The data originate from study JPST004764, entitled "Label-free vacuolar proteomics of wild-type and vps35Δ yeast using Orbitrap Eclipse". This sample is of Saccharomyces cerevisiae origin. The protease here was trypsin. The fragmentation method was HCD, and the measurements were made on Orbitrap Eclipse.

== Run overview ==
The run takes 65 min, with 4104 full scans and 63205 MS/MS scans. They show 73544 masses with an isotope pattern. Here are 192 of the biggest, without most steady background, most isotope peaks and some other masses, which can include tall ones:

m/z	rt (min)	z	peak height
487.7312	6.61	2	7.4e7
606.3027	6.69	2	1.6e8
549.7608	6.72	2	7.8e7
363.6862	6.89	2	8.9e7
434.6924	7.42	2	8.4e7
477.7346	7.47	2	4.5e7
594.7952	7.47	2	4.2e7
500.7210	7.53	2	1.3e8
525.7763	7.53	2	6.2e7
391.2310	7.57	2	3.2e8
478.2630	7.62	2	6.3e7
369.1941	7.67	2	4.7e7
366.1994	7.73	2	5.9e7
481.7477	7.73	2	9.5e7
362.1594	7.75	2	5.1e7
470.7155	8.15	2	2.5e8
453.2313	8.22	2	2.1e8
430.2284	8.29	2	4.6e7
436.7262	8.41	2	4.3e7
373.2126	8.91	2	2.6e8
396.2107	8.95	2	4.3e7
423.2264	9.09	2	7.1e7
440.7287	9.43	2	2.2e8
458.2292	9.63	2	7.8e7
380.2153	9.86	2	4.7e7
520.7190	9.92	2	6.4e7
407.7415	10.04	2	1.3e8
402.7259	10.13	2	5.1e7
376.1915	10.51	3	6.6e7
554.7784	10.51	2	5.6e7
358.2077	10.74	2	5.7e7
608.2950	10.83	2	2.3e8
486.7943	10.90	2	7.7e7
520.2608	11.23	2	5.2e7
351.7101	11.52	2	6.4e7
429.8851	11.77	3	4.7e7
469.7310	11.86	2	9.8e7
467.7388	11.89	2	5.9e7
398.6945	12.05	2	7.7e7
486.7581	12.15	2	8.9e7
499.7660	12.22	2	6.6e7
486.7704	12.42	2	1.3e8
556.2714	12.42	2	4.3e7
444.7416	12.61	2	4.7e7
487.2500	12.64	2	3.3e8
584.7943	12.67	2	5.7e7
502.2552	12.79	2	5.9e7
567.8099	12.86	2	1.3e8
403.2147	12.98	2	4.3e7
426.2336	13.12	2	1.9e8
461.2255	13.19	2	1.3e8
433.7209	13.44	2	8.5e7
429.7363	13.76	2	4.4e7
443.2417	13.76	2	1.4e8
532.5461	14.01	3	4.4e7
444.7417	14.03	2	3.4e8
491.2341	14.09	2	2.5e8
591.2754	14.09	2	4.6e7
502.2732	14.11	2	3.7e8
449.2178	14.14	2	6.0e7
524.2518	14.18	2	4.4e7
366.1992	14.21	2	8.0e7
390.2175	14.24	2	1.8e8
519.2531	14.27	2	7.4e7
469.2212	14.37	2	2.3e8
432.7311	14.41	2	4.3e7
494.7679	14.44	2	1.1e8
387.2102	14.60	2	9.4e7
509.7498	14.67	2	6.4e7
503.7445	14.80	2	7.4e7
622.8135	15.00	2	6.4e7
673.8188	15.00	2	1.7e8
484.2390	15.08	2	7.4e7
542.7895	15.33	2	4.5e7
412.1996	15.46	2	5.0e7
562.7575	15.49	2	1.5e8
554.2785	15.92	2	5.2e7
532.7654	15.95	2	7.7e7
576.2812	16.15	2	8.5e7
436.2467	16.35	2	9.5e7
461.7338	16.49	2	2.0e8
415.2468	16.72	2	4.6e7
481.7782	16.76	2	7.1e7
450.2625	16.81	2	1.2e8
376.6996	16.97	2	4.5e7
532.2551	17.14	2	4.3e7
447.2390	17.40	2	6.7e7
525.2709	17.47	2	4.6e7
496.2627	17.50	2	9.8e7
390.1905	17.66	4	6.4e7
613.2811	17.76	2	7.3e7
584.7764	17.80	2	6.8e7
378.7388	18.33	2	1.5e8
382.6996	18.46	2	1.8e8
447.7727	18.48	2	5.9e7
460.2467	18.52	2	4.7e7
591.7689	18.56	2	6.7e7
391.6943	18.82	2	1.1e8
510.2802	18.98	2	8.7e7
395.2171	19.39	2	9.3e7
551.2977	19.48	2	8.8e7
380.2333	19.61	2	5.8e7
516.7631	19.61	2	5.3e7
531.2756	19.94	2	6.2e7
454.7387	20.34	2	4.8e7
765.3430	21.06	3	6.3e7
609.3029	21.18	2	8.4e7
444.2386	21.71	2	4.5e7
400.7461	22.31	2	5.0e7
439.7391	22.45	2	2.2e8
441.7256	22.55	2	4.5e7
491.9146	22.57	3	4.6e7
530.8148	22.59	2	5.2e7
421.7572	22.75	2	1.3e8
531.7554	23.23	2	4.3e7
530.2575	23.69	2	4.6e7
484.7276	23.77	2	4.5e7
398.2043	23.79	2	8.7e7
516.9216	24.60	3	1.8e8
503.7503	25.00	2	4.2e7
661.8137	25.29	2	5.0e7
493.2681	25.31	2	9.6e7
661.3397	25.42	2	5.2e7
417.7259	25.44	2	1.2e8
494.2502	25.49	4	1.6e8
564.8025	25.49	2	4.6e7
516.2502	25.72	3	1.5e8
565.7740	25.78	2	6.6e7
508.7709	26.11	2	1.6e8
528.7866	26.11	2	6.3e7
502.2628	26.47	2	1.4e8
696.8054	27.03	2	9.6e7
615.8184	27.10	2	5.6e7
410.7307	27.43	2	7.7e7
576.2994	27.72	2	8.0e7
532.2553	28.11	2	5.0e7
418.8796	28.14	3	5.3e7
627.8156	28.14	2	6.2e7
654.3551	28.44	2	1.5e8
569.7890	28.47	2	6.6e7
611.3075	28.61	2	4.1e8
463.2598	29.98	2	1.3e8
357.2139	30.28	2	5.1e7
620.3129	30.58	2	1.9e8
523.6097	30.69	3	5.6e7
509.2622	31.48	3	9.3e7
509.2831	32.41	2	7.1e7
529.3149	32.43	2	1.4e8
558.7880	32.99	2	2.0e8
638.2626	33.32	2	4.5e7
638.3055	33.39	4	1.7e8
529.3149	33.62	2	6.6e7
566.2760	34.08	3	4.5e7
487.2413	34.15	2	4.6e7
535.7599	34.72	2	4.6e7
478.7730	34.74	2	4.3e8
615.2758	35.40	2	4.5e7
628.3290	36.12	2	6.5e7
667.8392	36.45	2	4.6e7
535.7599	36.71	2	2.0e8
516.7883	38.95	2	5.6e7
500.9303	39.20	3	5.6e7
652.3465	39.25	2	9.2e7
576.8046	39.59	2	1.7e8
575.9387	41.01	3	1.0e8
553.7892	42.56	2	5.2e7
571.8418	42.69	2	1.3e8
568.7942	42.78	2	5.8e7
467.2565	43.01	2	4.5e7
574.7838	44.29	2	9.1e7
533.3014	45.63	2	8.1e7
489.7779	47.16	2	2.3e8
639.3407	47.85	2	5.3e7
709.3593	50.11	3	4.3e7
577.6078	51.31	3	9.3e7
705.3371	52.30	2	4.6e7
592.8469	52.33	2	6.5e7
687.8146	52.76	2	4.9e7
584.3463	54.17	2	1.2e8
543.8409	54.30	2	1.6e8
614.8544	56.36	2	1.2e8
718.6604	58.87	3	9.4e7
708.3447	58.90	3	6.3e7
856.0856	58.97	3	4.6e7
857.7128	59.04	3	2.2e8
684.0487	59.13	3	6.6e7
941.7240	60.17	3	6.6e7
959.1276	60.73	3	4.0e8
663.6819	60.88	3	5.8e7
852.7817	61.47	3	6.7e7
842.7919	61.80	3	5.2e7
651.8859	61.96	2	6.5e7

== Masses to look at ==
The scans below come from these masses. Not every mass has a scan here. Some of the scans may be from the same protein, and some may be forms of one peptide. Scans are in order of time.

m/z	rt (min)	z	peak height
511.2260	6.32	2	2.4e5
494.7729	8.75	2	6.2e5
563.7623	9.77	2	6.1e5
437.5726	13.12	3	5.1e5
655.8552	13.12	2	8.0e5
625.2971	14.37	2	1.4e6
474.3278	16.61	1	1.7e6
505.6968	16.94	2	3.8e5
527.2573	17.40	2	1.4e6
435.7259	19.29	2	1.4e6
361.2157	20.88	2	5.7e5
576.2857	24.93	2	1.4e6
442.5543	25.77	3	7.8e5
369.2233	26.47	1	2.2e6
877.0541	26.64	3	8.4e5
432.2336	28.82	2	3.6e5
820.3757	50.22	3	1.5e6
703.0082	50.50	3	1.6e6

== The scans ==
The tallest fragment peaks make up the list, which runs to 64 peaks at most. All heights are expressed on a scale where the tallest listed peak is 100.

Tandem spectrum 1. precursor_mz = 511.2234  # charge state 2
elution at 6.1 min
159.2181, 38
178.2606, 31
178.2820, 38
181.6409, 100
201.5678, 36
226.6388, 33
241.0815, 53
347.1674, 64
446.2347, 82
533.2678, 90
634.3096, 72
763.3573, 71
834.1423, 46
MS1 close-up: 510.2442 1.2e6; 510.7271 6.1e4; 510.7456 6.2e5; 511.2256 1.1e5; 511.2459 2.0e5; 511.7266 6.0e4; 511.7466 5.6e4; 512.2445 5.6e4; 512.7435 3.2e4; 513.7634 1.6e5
Assignment: EEETSVGDR [confident]
Peak labels:
347.1674,y3
446.2347,y4
533.2678,y5
634.3096,y6
763.3573,y7
241.0815,b2-H2O

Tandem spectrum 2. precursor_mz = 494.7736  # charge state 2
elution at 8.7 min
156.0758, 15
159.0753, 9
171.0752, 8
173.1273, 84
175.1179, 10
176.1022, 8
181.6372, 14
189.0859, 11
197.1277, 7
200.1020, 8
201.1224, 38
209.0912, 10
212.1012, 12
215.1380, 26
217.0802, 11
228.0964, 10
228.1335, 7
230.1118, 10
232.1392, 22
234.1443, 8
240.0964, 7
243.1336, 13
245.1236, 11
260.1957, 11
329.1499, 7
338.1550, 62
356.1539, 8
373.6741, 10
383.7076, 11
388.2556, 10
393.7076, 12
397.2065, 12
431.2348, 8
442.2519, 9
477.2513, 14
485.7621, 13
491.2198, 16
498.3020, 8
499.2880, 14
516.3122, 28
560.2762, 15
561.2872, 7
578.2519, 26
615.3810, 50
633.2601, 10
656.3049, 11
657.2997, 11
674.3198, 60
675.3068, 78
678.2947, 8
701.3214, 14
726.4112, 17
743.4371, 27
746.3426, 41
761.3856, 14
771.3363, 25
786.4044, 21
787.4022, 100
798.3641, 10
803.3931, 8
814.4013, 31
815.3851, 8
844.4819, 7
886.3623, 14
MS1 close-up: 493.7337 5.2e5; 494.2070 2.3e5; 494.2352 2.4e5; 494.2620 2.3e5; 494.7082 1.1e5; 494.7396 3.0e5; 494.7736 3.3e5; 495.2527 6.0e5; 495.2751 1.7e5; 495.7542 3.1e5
Assignment: SGTQVQQIK [confident]
Peak labels:
260.1957,y2
388.2556,y3
516.3122,y4
615.3810,y5
743.4371,y6
844.4819,y7
498.3020,y4-H2O
499.2880,y4-NH3
726.4112,y6-NH3
442.2519,y8-H2O(2+)
228.0964,b3-H2O
356.1539,b4-H2O
485.7621,precursor-H2O(2+)

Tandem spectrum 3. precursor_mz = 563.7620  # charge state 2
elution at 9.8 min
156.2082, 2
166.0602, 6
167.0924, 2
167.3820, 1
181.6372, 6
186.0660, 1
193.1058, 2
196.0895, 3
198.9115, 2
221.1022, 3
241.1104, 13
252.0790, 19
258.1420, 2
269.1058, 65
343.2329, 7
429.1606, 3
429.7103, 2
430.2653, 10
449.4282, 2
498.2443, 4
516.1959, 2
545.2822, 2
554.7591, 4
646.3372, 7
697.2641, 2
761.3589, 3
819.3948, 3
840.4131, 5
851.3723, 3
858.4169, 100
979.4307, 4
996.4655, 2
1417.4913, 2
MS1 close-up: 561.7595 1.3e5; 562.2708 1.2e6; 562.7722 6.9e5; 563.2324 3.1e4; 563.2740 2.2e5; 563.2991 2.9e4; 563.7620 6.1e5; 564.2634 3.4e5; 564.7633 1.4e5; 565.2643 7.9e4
Assignment: MHPDTDSPVK [confident]
Peak labels:
343.2329,y3
430.2653,y4
545.2822,y5
646.3372,y6
761.3589,y7
858.4169,y8
429.7103,y8(2+)
498.2443,y9(2+)
269.1058,b2
697.2641,b6
840.4131,y8-H2O
241.1104,a2
554.7591,precursor-H2O(2+)
429.1606,internal-PDTD
516.1959,internal-PDTDS

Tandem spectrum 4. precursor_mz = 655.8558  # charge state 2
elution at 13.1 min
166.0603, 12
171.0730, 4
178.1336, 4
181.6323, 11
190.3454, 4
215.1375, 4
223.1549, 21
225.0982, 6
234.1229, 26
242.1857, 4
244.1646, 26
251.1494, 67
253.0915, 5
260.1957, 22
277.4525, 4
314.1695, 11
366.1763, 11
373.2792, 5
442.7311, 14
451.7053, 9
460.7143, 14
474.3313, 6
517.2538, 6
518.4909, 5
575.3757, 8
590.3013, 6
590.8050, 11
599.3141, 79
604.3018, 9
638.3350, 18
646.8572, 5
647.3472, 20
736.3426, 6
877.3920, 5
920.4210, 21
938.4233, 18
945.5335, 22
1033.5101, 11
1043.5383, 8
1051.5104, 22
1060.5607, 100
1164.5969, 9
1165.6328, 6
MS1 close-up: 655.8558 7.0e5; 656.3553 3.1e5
Assignment: LHDNQQTTILK [confident]
Peak labels:
260.1957,y2
373.2792,y3
474.3313,y4
575.3757,y5
945.5335,y8
1060.5607,y9
599.3141,y10(2+)
251.1494,b2
366.1763,b3
736.3426,b6
938.4233,b8
1051.5104,b9
1164.5969,b10
242.1857,y2-H2O
1043.5383,y9-NH3
590.3013,y10-H2O(2+)
590.8050,y10-NH3(2+)
920.4210,b8-H2O
460.7143,b8-H2O(2+)
1033.5101,b9-H2O
517.2538,b9-H2O(2+)
223.1549,a2
646.8572,precursor-H2O(2+)
647.3472,precursor-NH3(2+)
215.1375,internal-TI
225.0982,internal-HD-CO
253.0915,internal-HD

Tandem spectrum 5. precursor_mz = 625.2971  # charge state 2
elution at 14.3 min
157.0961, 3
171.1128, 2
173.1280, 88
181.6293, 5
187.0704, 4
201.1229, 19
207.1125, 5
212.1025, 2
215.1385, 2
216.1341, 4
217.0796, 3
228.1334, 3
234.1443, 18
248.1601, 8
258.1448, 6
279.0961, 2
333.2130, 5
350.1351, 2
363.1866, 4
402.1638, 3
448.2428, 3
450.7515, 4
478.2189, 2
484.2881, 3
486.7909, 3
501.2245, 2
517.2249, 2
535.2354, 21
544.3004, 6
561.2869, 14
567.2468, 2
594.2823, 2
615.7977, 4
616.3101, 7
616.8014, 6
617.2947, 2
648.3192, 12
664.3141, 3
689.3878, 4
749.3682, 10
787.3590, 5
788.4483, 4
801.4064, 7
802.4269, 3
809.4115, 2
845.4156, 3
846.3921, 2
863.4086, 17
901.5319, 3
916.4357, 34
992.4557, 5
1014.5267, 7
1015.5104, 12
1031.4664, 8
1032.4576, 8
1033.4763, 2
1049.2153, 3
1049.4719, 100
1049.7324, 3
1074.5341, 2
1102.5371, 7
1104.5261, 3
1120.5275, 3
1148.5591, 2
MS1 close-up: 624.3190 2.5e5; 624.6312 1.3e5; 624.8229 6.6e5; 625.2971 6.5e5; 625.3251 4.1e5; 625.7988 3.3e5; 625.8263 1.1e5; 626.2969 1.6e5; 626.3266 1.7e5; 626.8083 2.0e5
Assignment: TVGENTLGDDTK [confident]
Peak labels:
248.1601,y2
363.1866,y3
478.2189,y4
535.2354,y5
648.3192,y6
749.3682,y7
863.4086,y8
992.4557,y9
1049.4719,y10
201.1229,b2
258.1448,b3
501.2245,b5
517.2249,y5-H2O
1031.4664,y10-H2O
173.1280,a2
157.0961,internal-VG
171.1128,internal-LG
187.0704,internal-GE
215.1385,internal-TL
217.0796,internal-DT
402.1638,internal-GENT
Probable second peptide in the scan: RDVLTTDDVSK [z=2] - y2 234.1443, y3 333.2130, y4 448.2428, b4 484.2881, y6 664.3141, b7 801.4064, b8 916.4357, b9 1015.5104, b10 1102.5371

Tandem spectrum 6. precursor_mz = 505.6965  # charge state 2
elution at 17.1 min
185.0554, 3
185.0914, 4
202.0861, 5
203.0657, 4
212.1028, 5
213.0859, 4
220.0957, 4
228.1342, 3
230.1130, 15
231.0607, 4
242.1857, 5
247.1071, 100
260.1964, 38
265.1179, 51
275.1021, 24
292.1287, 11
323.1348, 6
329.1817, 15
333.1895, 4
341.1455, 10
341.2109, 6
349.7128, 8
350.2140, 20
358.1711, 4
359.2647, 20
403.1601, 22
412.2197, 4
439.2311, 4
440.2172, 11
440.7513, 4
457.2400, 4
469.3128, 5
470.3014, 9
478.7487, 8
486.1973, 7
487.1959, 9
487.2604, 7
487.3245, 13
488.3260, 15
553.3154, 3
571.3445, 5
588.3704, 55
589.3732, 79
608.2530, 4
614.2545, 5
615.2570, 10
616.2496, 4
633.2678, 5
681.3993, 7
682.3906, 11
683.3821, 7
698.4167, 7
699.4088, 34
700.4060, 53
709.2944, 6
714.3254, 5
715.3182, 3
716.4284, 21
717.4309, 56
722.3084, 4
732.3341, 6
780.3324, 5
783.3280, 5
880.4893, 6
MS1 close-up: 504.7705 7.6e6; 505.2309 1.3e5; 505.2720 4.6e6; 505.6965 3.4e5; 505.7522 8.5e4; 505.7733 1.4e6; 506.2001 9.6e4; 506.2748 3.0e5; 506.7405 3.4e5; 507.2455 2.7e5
Assignment: DDATDC(+57.02)WK [fairly confident]
Peak labels:
333.1895,y2
608.2530,y4
709.2944,y5
780.3324,y6
231.0607,b2
203.0657,a2

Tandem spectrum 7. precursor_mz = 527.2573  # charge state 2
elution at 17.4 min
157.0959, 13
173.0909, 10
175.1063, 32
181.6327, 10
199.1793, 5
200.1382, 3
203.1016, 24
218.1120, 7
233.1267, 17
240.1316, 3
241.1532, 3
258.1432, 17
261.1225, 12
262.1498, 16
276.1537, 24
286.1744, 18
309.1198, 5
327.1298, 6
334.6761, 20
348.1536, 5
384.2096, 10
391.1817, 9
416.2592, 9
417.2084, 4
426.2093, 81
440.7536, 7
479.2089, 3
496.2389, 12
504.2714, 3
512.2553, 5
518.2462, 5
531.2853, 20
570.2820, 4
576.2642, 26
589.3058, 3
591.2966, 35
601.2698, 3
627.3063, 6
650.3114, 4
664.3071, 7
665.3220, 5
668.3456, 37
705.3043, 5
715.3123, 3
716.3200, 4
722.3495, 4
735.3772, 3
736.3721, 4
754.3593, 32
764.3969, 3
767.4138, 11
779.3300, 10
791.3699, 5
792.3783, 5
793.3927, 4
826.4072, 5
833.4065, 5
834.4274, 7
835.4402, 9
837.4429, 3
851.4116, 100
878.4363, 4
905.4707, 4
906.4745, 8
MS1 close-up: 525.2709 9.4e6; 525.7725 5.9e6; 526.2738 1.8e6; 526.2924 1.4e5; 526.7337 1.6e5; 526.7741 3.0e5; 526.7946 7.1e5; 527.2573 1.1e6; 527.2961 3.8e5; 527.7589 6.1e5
Assignment: TTPYSIDEK [confident]
Peak labels:
276.1537,y2
391.1817,y3
591.2966,y5
754.3593,y6
851.4116,y7
426.2093,y7(2+)
203.1016,b2
258.1432,y2-H2O
833.4065,y7-H2O
417.2084,y7-H2O(2+)
175.1063,a2
518.2462,precursor-H2O(2+)
233.1267,internal-PY-CO
261.1225,internal-PY
348.1536,internal-PYS
479.2089,internal-YSID
576.2642,internal-PYSID
705.3043,internal-PYSIDE

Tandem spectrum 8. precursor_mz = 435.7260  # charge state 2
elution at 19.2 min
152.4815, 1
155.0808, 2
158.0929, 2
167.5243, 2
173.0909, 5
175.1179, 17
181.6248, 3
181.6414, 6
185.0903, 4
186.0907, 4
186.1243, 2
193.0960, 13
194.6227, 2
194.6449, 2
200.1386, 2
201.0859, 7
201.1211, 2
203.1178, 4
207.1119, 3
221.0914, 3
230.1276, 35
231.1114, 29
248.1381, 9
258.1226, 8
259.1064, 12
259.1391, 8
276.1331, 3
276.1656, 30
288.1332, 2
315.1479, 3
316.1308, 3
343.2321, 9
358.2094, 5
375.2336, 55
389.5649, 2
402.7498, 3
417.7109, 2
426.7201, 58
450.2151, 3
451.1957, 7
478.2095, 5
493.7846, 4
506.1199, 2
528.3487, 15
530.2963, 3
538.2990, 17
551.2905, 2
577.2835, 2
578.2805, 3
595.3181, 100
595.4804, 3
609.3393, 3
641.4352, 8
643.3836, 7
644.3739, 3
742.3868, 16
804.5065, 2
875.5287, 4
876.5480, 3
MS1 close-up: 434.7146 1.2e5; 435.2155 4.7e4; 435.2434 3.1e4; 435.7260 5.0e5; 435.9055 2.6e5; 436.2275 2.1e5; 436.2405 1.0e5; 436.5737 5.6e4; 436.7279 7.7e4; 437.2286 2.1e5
Assignment: QFGYVTR [confident]
Peak labels:
175.1179,y1
276.1656,y2
375.2336,y3
538.2990,y4
595.3181,y5
742.3868,y6
276.1331,b2
158.0929,y1-NH3
259.1391,y2-NH3
358.2094,y3-NH3
258.1226,b2-H2O
259.1064,b2-NH3
315.1479,b3-H2O
316.1308,b3-NH3
478.2095,b4-H2O
248.1381,a2
426.7201,precursor-H2O(2+)
193.0960,internal-GY-CO
201.1211,internal-VT
221.0914,internal-GY

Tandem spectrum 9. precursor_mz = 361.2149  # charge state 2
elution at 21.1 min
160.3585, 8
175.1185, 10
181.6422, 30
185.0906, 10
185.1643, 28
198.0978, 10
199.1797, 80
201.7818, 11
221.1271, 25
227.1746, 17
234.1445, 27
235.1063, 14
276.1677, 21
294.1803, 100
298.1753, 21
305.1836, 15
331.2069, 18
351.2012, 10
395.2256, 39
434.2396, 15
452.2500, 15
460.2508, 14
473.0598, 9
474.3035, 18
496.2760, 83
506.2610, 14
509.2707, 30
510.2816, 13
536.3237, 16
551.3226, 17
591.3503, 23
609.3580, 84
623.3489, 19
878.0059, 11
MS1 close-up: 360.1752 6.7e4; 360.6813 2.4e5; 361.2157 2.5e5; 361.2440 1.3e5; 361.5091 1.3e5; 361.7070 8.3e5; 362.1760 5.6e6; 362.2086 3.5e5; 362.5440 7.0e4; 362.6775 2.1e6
Assignment: VLGFASK [fairly confident]
Peak labels:
234.1445,y2
305.1836,y3
452.2500,y4
509.2707,y5
434.2396,y4-H2O
185.1643,a2

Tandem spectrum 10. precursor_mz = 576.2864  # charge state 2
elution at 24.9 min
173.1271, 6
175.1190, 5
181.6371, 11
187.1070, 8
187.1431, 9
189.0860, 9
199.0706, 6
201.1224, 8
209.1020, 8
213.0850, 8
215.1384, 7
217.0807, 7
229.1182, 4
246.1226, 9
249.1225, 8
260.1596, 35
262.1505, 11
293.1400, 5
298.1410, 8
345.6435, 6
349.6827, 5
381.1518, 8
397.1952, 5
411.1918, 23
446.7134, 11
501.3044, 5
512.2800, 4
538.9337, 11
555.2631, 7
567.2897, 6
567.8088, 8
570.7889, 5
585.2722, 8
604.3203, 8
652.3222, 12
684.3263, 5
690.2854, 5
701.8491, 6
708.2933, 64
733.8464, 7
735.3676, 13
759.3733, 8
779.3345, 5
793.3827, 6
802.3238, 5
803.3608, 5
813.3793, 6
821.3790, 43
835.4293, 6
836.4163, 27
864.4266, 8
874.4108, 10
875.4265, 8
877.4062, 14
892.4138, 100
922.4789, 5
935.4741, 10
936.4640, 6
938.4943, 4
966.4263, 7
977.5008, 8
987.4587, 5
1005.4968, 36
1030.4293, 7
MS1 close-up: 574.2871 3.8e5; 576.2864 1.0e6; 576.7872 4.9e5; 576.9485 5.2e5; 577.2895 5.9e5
Assignment: AHGDPTEIAIQ [confident]
Peak labels:
260.1596,y2
209.1020,b2
381.1518,b4
708.2933,b7
821.3790,b8
411.1918,b8(2+)
892.4138,b9
446.7134,b9(2+)
1005.4968,b10
690.2854,b7-H2O
345.6435,b7-H2O(2+)
803.3608,b8-H2O
874.4108,b9-H2O
793.3827,a8
977.5008,a10
213.0850,internal-DP

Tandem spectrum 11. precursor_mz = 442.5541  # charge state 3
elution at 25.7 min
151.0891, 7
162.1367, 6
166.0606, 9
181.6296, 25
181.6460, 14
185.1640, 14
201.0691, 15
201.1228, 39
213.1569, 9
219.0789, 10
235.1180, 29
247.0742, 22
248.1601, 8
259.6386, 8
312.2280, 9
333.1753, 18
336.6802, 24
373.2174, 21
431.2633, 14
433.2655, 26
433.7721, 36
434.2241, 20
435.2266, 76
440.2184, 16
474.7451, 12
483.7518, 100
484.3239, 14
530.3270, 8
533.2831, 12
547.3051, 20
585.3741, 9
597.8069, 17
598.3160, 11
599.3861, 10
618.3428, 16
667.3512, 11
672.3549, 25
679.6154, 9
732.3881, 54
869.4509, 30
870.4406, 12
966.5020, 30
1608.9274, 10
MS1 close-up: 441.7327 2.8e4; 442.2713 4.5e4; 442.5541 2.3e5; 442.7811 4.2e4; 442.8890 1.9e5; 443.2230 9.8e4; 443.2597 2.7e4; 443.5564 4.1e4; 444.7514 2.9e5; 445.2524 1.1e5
Assignment: MDLPHNALTGEK [confident]
Peak labels:
333.1753,y3
434.2241,y4
547.3051,y5
618.3428,y6
732.3881,y7
869.4509,y8
435.2266,y8(2+)
966.5020,y9
483.7518,y9(2+)
597.8069,y11(2+)
247.0742,b2
474.7451,y9-H2O(2+)
219.0789,a2
235.1180,internal-PH
533.2831,internal-PHNAL

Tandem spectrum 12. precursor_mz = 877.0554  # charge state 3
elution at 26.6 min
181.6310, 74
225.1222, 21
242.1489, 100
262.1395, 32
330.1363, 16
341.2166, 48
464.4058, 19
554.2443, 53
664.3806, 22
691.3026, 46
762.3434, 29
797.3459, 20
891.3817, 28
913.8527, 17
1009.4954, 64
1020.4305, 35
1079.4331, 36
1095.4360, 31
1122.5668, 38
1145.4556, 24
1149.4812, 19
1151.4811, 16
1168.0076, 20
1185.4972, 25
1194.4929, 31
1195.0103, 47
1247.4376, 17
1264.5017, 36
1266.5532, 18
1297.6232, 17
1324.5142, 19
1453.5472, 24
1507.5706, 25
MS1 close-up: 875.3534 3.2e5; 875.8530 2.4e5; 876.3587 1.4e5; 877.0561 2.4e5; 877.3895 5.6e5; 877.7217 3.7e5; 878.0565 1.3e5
Assignment: LQVVSHETDINEDEEEAHYEDK [confident]
Peak labels:
262.1395,y2
554.2443,y4
691.3026,y5
762.3434,y6
891.3817,y7
1020.4305,y8
1149.4812,y9
1264.5017,y10
1507.5706,y12
1095.4360,y18(2+)
1194.4929,y20(2+)
242.1489,b2
341.2166,b3
664.3806,b6
1009.4954,b9
1122.5668,b10
1185.4972,y20-H2O(2+)
225.1222,b2-NH3

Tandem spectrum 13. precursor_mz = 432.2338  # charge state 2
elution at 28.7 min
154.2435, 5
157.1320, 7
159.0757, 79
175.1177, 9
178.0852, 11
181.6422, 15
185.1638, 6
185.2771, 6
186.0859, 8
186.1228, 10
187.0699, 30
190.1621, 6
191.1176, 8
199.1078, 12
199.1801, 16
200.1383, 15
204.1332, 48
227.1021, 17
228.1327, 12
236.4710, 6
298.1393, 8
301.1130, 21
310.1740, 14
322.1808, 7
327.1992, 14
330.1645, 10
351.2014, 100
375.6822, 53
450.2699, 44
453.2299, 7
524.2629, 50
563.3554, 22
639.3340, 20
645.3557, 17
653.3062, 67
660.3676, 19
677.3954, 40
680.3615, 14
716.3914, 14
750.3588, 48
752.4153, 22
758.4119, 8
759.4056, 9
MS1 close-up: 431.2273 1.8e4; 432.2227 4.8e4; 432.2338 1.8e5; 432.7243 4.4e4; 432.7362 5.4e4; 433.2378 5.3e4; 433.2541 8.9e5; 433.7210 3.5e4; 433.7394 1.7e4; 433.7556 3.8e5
Assignment: DANLVFGK [confident]
Peak labels:
204.1332,y2
351.2014,y3
450.2699,y4
563.3554,y5
677.3954,y6
187.0699,b2
301.1130,b3
186.1228,y2-H2O
660.3676,y6-NH3
159.0757,a2
186.0859,internal-AN
200.1383,internal-NL-CO
228.1327,internal-NL
327.1992,internal-NLV

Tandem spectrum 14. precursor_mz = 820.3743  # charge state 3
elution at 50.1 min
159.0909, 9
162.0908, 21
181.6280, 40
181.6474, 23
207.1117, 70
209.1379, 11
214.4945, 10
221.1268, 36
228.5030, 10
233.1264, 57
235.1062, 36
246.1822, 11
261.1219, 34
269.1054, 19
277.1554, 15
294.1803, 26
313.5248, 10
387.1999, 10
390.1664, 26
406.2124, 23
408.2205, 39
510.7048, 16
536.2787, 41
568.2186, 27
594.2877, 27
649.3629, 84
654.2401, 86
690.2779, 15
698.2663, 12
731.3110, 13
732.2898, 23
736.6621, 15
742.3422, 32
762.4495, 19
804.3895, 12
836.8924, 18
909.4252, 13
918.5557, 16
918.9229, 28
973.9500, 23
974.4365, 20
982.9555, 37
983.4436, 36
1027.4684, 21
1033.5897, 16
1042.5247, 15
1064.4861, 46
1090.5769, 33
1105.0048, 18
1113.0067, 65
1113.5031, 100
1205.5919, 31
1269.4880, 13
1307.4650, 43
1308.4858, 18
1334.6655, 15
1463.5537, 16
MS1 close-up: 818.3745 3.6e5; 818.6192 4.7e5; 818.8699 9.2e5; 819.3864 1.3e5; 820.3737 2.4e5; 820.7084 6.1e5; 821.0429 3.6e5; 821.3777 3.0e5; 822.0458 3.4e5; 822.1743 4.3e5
Assignment: FSPYEYSHNEDGDVGILQNFK [confident]
Peak labels:
294.1803,y2
408.2205,y3
536.2787,y4
649.3629,y5
762.4495,y6
918.5557,y8
1090.5769,y10
1334.6655,y12
836.8924,y15(2+)
982.9555,y17(2+)
1064.4861,y18(2+)
1113.0067,y19(2+)
742.3422,y19(3+)
235.1062,b2
277.1554,y2-NH3
909.4252,y16-H2O(2+)
973.9500,y17-H2O(2+)
974.4365,y17-NH3(2+)
207.1117,a2
390.1664,internal-PYE
1113.5031,y19(2+) 13C

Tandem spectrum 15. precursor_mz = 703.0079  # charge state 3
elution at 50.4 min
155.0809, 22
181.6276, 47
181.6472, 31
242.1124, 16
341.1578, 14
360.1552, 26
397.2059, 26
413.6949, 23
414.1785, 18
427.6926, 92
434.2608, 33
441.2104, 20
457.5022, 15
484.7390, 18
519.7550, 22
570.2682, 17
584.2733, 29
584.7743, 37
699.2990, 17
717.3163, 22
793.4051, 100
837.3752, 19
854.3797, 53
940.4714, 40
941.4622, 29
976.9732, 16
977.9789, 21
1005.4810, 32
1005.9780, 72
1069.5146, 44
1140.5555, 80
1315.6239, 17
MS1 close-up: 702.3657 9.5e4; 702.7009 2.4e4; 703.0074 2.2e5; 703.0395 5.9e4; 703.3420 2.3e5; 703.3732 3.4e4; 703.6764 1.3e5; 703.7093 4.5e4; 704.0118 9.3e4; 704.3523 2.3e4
Assignment: PGSAQFEHIAEFPFDSTVK [confident]
Peak labels:
434.2608,y4
793.4051,y7
397.2059,y7(2+)
940.4714,y8
1069.5146,y9
1140.5555,y10
976.9732,y17(2+)
1005.4810,y18(2+)
155.0809,b2
242.1124,b3
441.2104,b5
717.3163,b7
854.3797,b8
427.6926,b8(2+)
519.7550,b10(2+)
584.2733,b11(2+)
837.3752,b15(2+)
570.2682,b6-H2O
699.2990,b7-H2O
360.1552,internal-PFD
414.1785,internal-FEH
584.7743,b11(2+) 13C
1005.9780,y18(2+) 13C

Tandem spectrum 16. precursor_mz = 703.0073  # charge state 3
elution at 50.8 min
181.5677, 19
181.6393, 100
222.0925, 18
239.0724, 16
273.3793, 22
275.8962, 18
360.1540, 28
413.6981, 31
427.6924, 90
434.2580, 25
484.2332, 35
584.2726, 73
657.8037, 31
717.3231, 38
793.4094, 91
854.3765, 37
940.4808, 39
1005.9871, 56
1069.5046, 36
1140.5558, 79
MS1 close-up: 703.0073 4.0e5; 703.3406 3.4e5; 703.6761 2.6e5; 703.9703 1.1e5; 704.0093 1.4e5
Same precursor as scan 15 and at about the same time. Shared peaks include that scan's b8, b8(2+), b11(2+), y4, y7, y8, y9 and y10.
Assignment: PGSAQFEHIAEFPFDSTVK [fairly confident]
Peak labels:
434.2580,y4
793.4094,y7
940.4808,y8
1069.5046,y9
1140.5558,y10
717.3231,b7
854.3765,b8
427.6924,b8(2+)
484.2332,b9(2+)
584.2726,b11(2+)
657.8037,b12(2+)
360.1540,internal-PFD

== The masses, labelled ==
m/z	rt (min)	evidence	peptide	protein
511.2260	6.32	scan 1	EEETSVGDR	ENA1 (or a close relative)
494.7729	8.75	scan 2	SGTQVQQIK	PUF6
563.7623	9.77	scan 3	MHPDTDSPVK	ENA1 (or a close relative)
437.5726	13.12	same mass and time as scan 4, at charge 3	LHDNQQTTILK	YML020W
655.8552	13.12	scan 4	LHDNQQTTILK	YML020W
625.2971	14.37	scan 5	TVGENTLGDDTK	ENA1
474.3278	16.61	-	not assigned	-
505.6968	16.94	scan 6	DDATDC(+57.02)WK	ENA1 (or a close relative)
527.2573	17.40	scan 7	TTPYSIDEK	LYP1
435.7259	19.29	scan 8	QFGYVTR	LYP1
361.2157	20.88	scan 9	VLGFASK	ENA1 (or a close relative)
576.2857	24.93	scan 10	AHGDPTEIAIQ	ENA1 (or a close relative)
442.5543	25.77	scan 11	MDLPHNALTGEK	ENA1 (or a close relative)
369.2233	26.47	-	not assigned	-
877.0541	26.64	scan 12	LQVVSHETDINEDEEEAHYEDK	LYP1
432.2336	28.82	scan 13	DANLVFGK	ENA1 (or a close relative)
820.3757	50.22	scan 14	FSPYEYSHNEDGDVGILQNFK	ENA1 (or a close relative)
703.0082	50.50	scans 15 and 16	PGSAQFEHIAEFPFDSTVK	ENA1 (or a close relative)

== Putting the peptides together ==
- Scans 1, 3, 5, 6, 9, 10, 11, 13, 14, 15 and 16: 10 peptides of Sodium/potassium exporting P-type ATPase 1 (ENA1, P13587). These scans cover residues 48-59, 189-205, 414-434, 469-487, 493-504, 524-542, 607-613 and 971-980 of its 1091 residues. 9 of the peptides could also come from a close relative.
- Scans 7, 8 and 12: 3 peptides of Lysine-specific permease (LYP1, P32487). These scans cover residues 46-54, 83-104 and 435-441 of its 611 residues.